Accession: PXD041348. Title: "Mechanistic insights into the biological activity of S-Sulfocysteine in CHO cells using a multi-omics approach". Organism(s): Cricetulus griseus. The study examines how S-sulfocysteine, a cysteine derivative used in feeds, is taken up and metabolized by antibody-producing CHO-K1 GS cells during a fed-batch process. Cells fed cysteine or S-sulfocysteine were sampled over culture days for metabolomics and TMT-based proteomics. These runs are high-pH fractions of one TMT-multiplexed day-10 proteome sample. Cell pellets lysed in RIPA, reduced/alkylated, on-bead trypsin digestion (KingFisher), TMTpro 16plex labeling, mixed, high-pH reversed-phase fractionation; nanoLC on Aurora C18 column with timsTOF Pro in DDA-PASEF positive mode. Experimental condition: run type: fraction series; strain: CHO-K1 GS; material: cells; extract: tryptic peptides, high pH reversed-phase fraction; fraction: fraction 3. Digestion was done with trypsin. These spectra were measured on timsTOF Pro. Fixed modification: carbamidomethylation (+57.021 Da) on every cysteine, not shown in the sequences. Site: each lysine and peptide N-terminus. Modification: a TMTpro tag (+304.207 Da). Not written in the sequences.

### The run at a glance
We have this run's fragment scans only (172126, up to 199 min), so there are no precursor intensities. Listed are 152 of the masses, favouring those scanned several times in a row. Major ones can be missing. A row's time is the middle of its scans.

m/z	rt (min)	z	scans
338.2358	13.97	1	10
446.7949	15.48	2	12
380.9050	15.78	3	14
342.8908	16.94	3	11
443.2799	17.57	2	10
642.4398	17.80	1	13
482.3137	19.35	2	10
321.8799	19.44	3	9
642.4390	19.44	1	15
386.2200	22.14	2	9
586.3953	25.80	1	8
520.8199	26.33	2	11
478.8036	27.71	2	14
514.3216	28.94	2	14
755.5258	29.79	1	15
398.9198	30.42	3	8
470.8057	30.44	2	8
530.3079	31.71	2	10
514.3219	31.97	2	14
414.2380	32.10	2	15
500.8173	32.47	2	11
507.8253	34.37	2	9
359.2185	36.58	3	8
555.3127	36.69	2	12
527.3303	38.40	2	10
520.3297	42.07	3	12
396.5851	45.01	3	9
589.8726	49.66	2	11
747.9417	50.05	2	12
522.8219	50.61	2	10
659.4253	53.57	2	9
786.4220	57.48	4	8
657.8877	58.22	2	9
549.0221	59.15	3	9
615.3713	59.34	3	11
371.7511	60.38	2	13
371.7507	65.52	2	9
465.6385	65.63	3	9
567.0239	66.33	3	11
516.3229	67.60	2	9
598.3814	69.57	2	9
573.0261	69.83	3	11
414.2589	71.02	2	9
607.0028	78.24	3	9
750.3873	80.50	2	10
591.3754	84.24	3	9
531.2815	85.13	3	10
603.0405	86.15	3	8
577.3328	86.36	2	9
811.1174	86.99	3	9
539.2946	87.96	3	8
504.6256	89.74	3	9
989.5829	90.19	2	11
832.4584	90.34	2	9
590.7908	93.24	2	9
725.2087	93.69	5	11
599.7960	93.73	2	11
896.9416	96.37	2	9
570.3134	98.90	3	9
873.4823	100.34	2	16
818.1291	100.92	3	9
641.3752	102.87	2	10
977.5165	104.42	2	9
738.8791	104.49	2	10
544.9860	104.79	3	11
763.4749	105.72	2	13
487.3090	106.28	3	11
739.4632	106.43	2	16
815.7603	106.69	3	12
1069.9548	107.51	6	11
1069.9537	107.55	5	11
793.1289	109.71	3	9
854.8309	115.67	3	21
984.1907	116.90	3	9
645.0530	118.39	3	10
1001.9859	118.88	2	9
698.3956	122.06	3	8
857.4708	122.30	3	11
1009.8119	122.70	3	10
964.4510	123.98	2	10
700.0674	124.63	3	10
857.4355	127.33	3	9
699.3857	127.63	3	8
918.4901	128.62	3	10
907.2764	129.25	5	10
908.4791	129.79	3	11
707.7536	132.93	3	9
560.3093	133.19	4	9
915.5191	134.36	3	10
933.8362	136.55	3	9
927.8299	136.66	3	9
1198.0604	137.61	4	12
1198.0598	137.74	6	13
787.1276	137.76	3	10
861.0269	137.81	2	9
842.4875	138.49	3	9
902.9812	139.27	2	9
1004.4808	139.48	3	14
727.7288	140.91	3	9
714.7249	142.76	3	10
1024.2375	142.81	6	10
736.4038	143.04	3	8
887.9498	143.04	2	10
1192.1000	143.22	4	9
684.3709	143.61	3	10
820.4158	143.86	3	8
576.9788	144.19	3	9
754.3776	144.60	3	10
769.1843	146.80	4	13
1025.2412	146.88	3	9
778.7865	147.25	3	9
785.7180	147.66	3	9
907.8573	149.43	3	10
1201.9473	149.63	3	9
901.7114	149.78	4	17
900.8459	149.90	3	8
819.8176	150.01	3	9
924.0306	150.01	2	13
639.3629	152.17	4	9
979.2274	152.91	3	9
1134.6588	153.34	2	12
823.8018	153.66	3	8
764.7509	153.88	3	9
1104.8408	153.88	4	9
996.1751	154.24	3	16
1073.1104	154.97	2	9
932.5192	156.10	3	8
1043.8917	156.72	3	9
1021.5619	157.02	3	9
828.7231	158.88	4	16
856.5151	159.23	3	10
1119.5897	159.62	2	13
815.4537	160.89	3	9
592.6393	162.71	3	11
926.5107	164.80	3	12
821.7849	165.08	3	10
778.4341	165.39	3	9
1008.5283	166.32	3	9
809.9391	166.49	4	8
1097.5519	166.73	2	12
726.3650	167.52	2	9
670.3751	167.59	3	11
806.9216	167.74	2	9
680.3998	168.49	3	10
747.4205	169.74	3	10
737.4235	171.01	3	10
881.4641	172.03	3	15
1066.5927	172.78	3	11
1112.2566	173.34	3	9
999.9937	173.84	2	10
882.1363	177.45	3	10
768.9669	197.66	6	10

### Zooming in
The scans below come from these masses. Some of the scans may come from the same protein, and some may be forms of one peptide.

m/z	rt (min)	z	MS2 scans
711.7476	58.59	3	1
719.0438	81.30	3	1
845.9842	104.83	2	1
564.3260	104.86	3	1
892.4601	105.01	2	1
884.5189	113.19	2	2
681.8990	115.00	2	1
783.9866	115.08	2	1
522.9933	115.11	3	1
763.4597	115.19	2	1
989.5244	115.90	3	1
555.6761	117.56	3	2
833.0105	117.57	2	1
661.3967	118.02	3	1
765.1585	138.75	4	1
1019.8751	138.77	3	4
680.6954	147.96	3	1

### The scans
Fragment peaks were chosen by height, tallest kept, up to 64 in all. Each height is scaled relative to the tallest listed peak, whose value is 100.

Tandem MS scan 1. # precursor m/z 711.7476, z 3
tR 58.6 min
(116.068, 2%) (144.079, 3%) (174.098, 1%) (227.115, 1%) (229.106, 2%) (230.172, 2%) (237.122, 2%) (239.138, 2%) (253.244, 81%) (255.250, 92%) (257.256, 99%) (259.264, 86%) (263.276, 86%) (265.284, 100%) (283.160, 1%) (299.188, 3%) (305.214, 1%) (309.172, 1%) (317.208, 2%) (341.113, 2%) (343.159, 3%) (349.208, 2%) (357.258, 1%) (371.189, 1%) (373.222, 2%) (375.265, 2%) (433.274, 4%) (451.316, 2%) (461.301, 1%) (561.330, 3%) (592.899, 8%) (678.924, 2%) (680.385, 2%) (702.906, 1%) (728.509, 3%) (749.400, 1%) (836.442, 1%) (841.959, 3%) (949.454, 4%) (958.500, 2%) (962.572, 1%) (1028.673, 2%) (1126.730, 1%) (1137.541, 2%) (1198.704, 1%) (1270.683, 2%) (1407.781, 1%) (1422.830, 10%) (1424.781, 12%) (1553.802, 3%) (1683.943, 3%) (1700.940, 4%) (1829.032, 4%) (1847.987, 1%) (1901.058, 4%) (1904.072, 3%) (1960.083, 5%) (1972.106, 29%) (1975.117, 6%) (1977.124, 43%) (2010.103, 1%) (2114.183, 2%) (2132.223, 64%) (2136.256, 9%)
Match: QQSEGDSTIKK - strong, 90%
Protein: Thyroid hormone receptor interactor 11 (Trip11, A0A8C2LRS5)
Assigned peaks: 592.899 = y5^2+; 949.454 = b6; 1700.940 = y10; 433.274 = b1; 1683.943 = y10-NH3; 561.330 = b2; 841.959 = b10^2+; 451.316 = y1; 678.924 = y7^2+; 1137.541 = b8; 305.214 = intact tag

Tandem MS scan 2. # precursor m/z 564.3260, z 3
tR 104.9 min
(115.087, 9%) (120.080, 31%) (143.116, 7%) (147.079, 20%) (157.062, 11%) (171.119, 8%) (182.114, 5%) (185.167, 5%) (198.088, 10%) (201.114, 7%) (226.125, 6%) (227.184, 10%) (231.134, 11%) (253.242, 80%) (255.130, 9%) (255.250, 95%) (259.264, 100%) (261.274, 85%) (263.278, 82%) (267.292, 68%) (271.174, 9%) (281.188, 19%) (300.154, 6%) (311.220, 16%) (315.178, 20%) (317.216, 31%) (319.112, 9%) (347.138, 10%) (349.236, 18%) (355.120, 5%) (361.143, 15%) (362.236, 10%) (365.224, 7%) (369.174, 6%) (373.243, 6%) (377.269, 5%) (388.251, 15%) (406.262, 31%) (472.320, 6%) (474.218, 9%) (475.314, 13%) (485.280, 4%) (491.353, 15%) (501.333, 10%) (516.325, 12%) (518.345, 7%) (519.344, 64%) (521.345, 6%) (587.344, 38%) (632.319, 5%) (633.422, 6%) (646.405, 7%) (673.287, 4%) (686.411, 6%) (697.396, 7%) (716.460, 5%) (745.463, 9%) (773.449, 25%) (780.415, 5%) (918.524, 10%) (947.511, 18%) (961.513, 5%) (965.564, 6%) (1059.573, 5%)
Match: TLPQSSSVAEVLR - very strong, 99%
Protein: Thyroid hormone receptor interactor 11 (Trip11, A0A8C2LRS5)
Assigned peaks: 519.344 = b2; 587.344 = y5; 406.262 = b1; 773.449 = y7; 947.511 = y9; 491.353 = a2; 501.333 = b2-H2O; 918.524 = b6; 271.174 = y2-NH3; 686.411 = y6

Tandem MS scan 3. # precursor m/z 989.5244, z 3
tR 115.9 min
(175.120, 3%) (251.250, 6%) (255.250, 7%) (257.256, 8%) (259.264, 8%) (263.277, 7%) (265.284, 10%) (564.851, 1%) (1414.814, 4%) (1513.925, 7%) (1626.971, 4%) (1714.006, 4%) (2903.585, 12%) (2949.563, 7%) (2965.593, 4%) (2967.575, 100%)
Match: unassigned

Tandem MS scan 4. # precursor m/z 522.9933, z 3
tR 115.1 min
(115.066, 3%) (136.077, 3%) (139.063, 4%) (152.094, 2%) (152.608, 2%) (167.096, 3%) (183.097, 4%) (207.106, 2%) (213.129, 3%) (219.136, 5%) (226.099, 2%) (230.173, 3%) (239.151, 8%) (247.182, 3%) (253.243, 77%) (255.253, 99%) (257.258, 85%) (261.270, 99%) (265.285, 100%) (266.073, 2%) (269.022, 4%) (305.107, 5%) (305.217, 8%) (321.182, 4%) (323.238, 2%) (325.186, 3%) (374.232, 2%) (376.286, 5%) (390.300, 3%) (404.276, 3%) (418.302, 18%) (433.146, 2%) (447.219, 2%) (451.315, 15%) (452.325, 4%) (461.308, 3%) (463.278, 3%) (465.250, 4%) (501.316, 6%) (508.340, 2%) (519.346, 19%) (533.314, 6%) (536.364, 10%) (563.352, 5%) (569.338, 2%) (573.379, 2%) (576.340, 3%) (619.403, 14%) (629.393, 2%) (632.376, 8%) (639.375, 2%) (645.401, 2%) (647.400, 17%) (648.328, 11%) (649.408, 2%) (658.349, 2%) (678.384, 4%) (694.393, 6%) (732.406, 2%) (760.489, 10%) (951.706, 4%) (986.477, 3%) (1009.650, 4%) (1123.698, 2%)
Match: LTQLINEK - strong, 90%
Protein: Thyroid hormone receptor interactor 11 (Trip11, A0A8C2LRS5)
Assigned peaks: 519.346 = b2; 418.302 = b1; 647.400 = b3; 451.315 = y1; 619.403 = a3; 760.489 = b4; 694.393 = y3; 390.300 = a1; 629.393 = b3-H2O

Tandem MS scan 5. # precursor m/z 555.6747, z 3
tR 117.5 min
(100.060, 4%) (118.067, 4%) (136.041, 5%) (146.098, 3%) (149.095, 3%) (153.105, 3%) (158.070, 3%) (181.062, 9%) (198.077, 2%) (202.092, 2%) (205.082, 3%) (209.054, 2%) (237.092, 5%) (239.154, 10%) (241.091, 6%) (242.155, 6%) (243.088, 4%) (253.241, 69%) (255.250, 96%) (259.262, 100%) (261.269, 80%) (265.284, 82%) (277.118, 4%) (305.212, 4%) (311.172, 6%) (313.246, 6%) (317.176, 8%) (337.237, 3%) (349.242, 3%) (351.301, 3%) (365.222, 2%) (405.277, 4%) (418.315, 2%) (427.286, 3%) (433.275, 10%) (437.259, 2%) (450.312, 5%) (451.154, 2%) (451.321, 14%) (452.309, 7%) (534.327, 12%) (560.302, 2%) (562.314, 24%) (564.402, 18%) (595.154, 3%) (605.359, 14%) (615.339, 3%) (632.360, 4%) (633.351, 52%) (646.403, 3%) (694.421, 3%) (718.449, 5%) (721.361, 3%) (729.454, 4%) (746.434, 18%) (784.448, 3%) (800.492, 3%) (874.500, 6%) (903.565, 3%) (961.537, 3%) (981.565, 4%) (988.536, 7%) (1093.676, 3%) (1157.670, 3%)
Match: QEALQNLLK - very strong, 99%
Protein: Thyroid hormone receptor interactor 11 (Trip11, A0A8C2LRS5)
Assigned peaks: 633.351 = b3; 562.314 = b2; 746.434 = b4; 564.402 = y2; 451.321 = y1; 605.359 = a3; 433.275 = b1; 988.536 = b6; 874.500 = b5; 305.212 = intact tag; 405.277 = a1; 615.339 = b3-H2O

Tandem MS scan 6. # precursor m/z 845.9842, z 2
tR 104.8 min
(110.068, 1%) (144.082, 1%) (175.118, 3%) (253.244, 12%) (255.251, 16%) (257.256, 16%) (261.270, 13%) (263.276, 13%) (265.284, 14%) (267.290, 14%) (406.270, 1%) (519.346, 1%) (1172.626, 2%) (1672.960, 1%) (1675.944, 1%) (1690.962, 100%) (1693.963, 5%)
Match: TLPQSSSVAEVLR - strong, 90%
Protein: Thyroid hormone receptor interactor 11 (Trip11, A0A8C2LRS5)
Assigned peaks: 1690.962 = precursor; 175.118 = y1; 1172.626 = y11; 406.270 = b1; 519.346 = b2

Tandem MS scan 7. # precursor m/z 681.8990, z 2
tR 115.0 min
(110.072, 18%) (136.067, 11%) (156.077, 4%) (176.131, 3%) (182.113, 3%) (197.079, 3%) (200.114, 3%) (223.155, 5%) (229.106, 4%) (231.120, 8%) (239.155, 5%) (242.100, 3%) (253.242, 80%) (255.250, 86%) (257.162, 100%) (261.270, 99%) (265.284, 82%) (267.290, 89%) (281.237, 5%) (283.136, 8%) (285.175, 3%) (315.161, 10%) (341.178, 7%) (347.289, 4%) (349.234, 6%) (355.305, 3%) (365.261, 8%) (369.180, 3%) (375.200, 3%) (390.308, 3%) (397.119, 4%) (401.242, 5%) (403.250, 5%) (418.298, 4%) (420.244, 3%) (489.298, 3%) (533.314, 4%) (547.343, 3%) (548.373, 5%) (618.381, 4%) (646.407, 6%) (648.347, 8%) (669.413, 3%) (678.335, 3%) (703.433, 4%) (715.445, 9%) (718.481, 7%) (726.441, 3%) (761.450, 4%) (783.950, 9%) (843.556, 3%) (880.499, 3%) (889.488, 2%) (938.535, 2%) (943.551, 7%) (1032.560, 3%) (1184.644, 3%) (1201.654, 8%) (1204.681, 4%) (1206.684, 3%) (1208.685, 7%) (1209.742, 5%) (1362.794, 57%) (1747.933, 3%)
Match: DIDLLSQVR - moderate, 80%; another sequence or form - very weak, 20%
Protein: Thyroid hormone receptor interactor 11 (Trip11, A0A8C2LRS5), if the peptide is right
Assigned peaks: 257.162 = y2-NH3; 1362.794 = precursor; 715.445 = y6; 648.347 = b3; 943.551 = y8; 761.450 = b4; 420.244 = b1

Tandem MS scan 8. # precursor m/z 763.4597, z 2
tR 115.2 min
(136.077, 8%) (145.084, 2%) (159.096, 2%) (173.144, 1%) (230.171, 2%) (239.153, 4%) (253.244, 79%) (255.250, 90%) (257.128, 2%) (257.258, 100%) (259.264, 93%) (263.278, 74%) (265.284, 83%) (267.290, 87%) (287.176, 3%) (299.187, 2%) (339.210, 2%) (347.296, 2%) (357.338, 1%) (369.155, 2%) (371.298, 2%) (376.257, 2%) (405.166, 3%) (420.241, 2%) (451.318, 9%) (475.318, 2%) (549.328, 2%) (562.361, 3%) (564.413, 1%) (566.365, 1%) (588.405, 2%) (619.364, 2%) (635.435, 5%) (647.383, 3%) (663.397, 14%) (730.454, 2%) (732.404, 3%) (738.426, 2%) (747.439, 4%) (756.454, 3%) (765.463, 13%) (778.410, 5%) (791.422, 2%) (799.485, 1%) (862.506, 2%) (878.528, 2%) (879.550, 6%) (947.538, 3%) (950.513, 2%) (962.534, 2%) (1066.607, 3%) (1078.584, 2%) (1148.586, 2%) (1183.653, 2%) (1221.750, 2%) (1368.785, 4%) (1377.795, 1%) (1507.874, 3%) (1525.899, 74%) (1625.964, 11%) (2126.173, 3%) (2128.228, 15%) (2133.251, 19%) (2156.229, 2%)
Match: DQVMLALK - strong, 90%
Protein: Thyroid hormone receptor interactor 11 (Trip11, A0A8C2LRS5)
Assigned peaks: 451.318 = y1; 879.550 = y5; 635.435 = y3; 778.410 = b4; 962.534 = b6; 619.364 = a3; 420.241 = b1; 564.413 = y2
Further peaks fit a co-eluting peptide: AVITEEFKVPDK/3 at m/z 763.46, with 475.318 = b2; 588.405 = b3; 663.397 = y3; 947.538 = b6; 1625.964 = b9

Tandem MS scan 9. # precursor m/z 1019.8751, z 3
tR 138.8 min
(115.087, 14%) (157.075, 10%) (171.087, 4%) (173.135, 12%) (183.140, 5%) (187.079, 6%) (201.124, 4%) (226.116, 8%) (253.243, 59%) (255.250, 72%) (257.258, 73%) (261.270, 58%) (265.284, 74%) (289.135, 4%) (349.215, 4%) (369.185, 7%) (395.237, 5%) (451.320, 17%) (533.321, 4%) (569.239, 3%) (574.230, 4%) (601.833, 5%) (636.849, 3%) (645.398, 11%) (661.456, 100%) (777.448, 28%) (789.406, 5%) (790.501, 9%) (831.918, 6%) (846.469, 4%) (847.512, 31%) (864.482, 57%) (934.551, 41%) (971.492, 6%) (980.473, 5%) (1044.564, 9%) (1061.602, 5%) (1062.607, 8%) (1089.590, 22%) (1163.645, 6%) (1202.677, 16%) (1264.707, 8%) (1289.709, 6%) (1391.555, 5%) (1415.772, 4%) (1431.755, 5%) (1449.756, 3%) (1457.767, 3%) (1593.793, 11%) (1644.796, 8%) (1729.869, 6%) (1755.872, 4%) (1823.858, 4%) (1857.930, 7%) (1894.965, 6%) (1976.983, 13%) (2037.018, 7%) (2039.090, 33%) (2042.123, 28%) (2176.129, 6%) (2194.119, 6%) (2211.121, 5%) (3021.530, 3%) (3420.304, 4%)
Match: LDIMSPQLSCGSSLTTQSGEPLK - very strong, 99%
Protein: Thyroid hormone receptor interactor 11 (Trip11, A0A8C2LRS5)
Assigned peaks: 661.456 = y3; 864.482 = b5; 934.551 = y6; 847.512 = y5; 777.448 = b4; 1089.590 = b7; 451.320 = y1; 1202.677 = b8; 1593.793 = b12; 790.501 = y4; 1062.607 = y7; 1264.707 = y9; 2176.129 = y18-H2O; 1289.709 = b9; 1163.645 = y8; 2194.119 = y18; 1894.965 = b15; 1061.602 = a7; 2211.121 = b18; 846.469 = b5-H2O; 533.321 = b2; 1449.756 = b10

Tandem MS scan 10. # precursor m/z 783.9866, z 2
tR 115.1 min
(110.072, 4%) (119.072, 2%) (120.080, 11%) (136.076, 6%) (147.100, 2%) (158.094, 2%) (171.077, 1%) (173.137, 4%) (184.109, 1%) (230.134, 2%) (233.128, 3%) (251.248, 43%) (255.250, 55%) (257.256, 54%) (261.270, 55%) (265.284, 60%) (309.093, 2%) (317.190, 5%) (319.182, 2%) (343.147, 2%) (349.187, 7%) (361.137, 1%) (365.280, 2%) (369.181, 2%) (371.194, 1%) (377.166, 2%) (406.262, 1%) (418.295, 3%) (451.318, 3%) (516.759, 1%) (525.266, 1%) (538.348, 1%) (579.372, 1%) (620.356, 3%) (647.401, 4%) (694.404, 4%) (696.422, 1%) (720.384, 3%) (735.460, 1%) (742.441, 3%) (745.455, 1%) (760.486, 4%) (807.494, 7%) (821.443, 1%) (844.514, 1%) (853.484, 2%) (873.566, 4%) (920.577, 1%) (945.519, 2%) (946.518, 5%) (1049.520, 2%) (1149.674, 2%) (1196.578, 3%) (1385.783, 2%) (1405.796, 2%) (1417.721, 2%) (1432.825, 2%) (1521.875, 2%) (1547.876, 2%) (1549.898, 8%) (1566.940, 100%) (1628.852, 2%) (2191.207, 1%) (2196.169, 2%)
Same neutral mass as scan 4, in a different charge state and at about the same time. Shared peaks include that scan's b1, b3, b4, y1 and y3.
Match: LTQLINEK - strong, 90%
Protein: Thyroid hormone receptor interactor 11 (Trip11, A0A8C2LRS5)
Assigned peaks: 807.494 = y4; 760.486 = b4; 694.404 = y3; 873.566 = b5; 647.401 = b3; 418.295 = b1; 451.318 = y1; 1149.674 = y7; 920.577 = y5

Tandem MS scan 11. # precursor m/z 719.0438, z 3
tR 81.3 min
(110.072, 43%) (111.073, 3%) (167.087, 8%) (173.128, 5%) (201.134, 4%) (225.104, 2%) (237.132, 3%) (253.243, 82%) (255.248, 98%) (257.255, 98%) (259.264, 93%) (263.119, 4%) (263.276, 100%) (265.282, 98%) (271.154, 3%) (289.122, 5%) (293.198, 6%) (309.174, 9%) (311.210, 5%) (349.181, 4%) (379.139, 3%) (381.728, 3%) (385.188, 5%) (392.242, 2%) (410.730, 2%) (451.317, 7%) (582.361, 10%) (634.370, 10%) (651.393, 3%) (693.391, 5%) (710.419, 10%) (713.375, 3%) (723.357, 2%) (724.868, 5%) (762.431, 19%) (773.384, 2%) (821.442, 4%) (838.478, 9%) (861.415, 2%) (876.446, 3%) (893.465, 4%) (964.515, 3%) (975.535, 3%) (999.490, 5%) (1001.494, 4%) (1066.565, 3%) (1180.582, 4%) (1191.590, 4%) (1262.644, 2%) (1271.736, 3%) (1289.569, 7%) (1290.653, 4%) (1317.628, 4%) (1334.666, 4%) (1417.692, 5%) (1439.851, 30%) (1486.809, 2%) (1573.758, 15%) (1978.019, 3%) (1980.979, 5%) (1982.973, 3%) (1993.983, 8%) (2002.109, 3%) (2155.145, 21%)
Match: SIEQMATDHQQMK - very strong, 99%
Protein: Thyroid hormone receptor interactor 11 (Trip11, A0A8C2LRS5)
Assigned peaks: 110.072 = imm H; 762.431 = b4; 1573.758 = b11; 582.361 = y2; 634.370 = b3; 710.419 = y3; 838.478 = y4; 451.317 = y1; 693.391 = y3-NH3; 1180.582 = b8; 1191.590 = y7; 1317.628 = b9; 821.442 = y4-NH3; 893.465 = b5; 975.535 = y5; 876.446 = b5-NH3; 713.375 = precursor-NH3^3+; 964.515 = b6; 392.242 = b1; 723.357 = b10^2+; 1262.644 = y8

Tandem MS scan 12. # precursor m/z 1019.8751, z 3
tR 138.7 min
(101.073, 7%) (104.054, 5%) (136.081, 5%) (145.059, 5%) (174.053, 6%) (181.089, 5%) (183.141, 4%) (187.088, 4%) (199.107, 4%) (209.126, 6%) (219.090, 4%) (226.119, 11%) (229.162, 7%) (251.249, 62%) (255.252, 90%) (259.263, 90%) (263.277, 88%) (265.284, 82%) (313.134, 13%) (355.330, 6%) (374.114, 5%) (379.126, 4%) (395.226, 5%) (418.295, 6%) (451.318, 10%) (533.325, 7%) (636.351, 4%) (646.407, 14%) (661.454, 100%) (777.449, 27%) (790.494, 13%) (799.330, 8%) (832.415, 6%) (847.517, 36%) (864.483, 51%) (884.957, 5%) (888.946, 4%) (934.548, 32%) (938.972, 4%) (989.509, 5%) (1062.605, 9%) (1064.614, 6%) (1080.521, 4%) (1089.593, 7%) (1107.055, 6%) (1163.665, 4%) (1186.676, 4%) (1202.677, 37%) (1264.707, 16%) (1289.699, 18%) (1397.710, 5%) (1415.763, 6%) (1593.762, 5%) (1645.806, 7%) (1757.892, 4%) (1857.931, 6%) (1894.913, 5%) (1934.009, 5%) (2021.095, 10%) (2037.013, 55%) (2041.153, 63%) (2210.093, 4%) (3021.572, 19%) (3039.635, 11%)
The same precursor as scan 9 and at about the same time. Shared peaks include that scan's y1, y3, y4, y5, y6, y7, y8 and y9.
Match: LDIMSPQLSCGSSLTTQSGEPLK - very strong, 99%
Protein: Thyroid hormone receptor interactor 11 (Trip11, A0A8C2LRS5)
Assigned peaks: 661.454 = y3; 864.483 = b5; 1202.677 = b8; 847.517 = y5; 934.548 = y6; 777.449 = b4; 1289.699 = b9; 1264.707 = y9; 646.407 = b3; 790.494 = y4; 451.318 = y1; 1062.605 = y7; 533.325 = b2; 1089.593 = b7; 418.295 = b1; 104.054 = imm M; 1593.762 = b12; 884.957 = y14^2+; 1163.665 = y8

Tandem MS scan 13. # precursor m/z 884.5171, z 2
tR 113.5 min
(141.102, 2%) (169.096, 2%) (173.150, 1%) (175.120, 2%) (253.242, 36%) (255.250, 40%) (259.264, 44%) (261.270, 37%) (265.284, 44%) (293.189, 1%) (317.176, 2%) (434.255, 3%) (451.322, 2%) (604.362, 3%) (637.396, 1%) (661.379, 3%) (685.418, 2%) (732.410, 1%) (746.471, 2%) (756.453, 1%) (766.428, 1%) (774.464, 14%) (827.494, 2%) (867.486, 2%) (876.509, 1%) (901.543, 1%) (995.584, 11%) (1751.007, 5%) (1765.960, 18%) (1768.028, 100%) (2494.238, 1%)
Match: QNQLLTEWK - strong, 90%
Protein: Thyroid hormone receptor interactor 11 (Trip11, A0A8C2LRS5)
Assigned peaks: 1768.028 = precursor; 434.255 = y4^2+; 867.486 = y4; 451.322 = y1; 766.428 = y3; 901.543 = b5; 637.396 = y2
Further peaks fit a co-eluting peptide: EAVGIPAAASFK/2 at m/z 885.02, with 604.362 = b3; 661.379 = b4; 685.418 = y3; 756.453 = y4; 774.464 = b5; 827.494 = y5; 995.584 = y7

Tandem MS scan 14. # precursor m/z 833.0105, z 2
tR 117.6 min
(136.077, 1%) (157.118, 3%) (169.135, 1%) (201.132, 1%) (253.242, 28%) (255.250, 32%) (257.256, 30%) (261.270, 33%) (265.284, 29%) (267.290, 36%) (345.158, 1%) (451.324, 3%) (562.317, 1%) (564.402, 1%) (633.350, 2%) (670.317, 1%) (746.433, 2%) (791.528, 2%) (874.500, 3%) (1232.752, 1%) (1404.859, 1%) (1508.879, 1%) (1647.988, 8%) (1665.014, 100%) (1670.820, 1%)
Same neutral mass as scan 5, in a different charge state and at about the same time. Recurring here: scan 5's b2, b3, b4, b5, y1 and y2.
Match: QEALQNLLK - strong, 90%
Protein: Thyroid hormone receptor interactor 11 (Trip11, A0A8C2LRS5)
Assigned peaks: 1665.014 = precursor; 451.324 = y1; 874.500 = b5; 791.528 = y4; 633.350 = b3; 746.433 = b4; 564.402 = y2; 1232.752 = y8; 562.317 = b2

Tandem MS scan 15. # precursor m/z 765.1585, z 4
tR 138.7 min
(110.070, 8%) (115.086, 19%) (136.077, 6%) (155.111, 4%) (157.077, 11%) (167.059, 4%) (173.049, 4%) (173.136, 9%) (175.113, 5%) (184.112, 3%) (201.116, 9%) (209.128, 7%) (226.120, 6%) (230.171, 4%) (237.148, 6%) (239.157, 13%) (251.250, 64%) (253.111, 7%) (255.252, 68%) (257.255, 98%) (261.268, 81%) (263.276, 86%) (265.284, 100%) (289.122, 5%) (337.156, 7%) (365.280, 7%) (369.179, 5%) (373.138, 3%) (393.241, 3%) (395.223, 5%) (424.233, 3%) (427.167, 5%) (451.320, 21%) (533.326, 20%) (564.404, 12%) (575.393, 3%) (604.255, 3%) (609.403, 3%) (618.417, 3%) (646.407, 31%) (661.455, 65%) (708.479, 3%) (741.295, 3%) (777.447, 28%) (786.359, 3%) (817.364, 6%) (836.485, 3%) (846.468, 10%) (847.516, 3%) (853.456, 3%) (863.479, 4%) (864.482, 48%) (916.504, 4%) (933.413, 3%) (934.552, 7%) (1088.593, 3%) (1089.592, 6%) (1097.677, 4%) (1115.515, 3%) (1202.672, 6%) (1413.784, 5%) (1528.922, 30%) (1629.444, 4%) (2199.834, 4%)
Same neutral mass as scan 9, at another charge and at about the same time. Recurring here: scan 9's b4, b5, b7, b8, y1, y3, y5 and y6.
Match: LDIMSPQLSCGSSLTTQSGEPLK - very strong, 99%
Protein: Thyroid hormone receptor interactor 11 (Trip11, A0A8C2LRS5)
Assigned peaks: 661.455 = y3; 864.482 = b5; 646.407 = b3; 777.447 = b4; 451.320 = y1; 533.326 = b2; 564.404 = y2; 846.468 = b5-H2O; 934.552 = y6; 1202.672 = b8; 1089.592 = b7; 847.516 = y5; 618.417 = a3; 836.485 = a5

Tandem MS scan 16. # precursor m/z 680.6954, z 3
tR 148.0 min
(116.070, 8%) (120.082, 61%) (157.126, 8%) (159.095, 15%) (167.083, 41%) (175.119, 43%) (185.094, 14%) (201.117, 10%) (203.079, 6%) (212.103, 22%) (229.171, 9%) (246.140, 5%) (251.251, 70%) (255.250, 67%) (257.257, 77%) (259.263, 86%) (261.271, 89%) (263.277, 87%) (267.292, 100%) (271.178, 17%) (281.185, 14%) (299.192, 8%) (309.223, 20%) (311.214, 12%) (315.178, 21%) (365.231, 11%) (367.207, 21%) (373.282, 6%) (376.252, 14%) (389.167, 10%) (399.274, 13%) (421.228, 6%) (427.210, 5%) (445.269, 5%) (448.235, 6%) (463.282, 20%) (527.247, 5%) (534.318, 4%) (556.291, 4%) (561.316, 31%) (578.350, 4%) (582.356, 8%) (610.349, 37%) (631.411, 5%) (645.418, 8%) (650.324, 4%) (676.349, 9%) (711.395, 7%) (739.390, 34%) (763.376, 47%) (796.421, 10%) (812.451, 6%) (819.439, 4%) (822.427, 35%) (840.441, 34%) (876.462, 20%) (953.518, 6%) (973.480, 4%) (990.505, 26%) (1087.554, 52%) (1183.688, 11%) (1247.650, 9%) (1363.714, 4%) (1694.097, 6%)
Match: ASFETLPNISDLCLR - very strong, 99%
Protein: Mitochondrial fission regulator (Mtfr1l, G3I6A4)
Assigned peaks: 120.082 = imm F; 1087.554 = y9; 763.376 = y6; 175.119 = y1; 610.349 = b3; 822.427 = b5-H2O; 840.441 = b5; 739.390 = b4; 561.316 = y4; 990.505 = y8; 876.462 = y7; 463.282 = b2; 271.178 = y2-NH3; 376.252 = b1; 676.349 = y5; 582.356 = a3; 711.395 = a4; 812.451 = a5; 448.235 = y3; 953.518 = b6; 445.269 = b2-H2O; 527.247 = PNISD internal; 973.480 = y8-NH3

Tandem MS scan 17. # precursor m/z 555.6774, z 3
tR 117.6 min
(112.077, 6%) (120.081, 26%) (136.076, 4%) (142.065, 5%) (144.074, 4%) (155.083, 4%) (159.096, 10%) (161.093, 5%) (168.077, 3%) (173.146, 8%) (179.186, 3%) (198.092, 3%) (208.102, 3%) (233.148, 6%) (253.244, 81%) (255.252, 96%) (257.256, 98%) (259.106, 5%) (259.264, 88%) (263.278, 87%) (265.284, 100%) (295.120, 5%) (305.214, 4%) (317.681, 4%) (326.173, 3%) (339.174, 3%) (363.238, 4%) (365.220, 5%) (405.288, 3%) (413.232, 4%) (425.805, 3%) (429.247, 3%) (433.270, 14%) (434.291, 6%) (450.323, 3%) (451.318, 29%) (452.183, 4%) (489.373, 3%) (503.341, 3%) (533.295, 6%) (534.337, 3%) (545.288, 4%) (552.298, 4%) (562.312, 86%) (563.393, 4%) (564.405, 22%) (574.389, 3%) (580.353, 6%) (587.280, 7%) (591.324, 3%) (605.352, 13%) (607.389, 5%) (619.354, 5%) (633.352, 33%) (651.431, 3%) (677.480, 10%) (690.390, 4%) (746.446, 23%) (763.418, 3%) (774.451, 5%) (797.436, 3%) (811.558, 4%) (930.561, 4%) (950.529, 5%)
The same neutral mass as scan 14, at another charge and at about the same time. Recurring here: scan 14's b2, b3, b4, y1 and y2.
Match: QEALQNLLK - very strong, 99%
Protein: Thyroid hormone receptor interactor 11 (Trip11, A0A8C2LRS5)
Assigned peaks: 562.312 = b2; 633.352 = b3; 451.318 = y1; 746.446 = b4; 564.405 = y2; 433.270 = b1; 605.352 = a3; 677.480 = y3; 434.291 = y1-NH3; 305.214 = intact tag; 545.288 = b2-NH3

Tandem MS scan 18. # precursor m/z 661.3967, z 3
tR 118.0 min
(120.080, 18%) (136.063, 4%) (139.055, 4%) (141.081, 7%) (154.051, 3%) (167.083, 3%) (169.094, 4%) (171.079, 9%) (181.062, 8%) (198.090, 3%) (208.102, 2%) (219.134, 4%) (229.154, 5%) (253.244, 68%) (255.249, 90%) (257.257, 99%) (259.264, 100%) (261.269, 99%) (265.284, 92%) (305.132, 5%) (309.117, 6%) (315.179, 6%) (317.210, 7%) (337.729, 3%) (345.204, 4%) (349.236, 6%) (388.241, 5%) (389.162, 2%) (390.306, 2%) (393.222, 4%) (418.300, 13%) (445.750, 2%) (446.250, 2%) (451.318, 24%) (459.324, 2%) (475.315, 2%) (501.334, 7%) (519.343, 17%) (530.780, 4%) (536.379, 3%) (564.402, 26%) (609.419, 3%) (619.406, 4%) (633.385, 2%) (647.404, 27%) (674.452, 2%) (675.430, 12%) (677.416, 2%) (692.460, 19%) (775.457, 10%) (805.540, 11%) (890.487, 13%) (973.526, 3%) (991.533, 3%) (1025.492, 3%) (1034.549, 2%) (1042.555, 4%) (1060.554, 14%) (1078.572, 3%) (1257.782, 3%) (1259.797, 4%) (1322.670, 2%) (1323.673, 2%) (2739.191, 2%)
Match: LTQQDTSVLQLK - very strong, 99%
Protein: Dixin (Dixdc1, A0A9J7JKI6)
Assigned peaks: 647.404 = b3; 564.402 = y2; 451.318 = y1; 692.460 = y3; 519.343 = b2; 1060.554 = b7-H2O; 418.300 = b1; 890.487 = b5; 675.430 = y3-NH3; 805.540 = y4; 775.457 = b4; 501.334 = b2-H2O; 619.406 = a3; 973.526 = b6-H2O; 1078.572 = b7; 991.533 = b6; 674.452 = y3-H2O; 390.306 = a1

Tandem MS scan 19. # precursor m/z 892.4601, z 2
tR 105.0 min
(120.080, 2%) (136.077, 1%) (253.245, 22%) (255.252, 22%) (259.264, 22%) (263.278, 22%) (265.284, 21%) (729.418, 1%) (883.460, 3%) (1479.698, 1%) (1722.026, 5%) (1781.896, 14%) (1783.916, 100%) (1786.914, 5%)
Match: FESSGQDMFK - weak, 60%; another sequence or form - weak, 40%
Protein: Thyroid hormone receptor interactor 11 (Trip11, A0A8C2LRS5), if the peptide is right
Assigned peaks: 1783.916 = precursor; 883.460 = precursor-H2O^2+; 120.080 = imm F; 729.418 = y3

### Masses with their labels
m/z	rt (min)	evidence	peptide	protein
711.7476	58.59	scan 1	QQSEGDSTIKK	Trip11
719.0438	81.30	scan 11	SIEQMATDHQQMK	Trip11
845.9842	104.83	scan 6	TLPQSSSVAEVLR	Trip11
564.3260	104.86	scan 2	TLPQSSSVAEVLR	Trip11
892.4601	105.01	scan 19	FESSGQDMFK (uncertain)	Trip11, if the peptide is right
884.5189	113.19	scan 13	QNQLLTEWK	Trip11
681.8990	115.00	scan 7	DIDLLSQVR (uncertain)	Trip11, if the peptide is right
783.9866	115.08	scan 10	LTQLINEK	Trip11
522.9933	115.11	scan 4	LTQLINEK	Trip11
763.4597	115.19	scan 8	DQVMLALK	Trip11
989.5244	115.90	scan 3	not assigned	-
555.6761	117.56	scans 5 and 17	QEALQNLLK	Trip11
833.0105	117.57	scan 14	QEALQNLLK	Trip11
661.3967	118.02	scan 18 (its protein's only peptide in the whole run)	LTQQDTSVLQLK	Dixdc1 (rests on one peptide)
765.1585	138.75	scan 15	LDIMSPQLSCGSSLTTQSGEPLK	Trip11
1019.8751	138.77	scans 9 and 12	LDIMSPQLSCGSSLTTQSGEPLK	Trip11
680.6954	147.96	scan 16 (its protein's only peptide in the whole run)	ASFETLPNISDLCLR	Mtfr1l (rests on one peptide)

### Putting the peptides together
- Scans 1, 2, 4, 5, 6, 8, 9, 10, 11, 12, 13, 14, 15 and 17: 8 peptides of Thyroid hormone receptor interactor 11 (Trip11, A0A8C2LRS5). These scans cover residues 375-387, 519-529, 779-791, 804-811, 1307-1329, 1400-1408, 1545-1552 and 1696-1704 of its 1977 residues. Scans 7 and 19 may belong here too.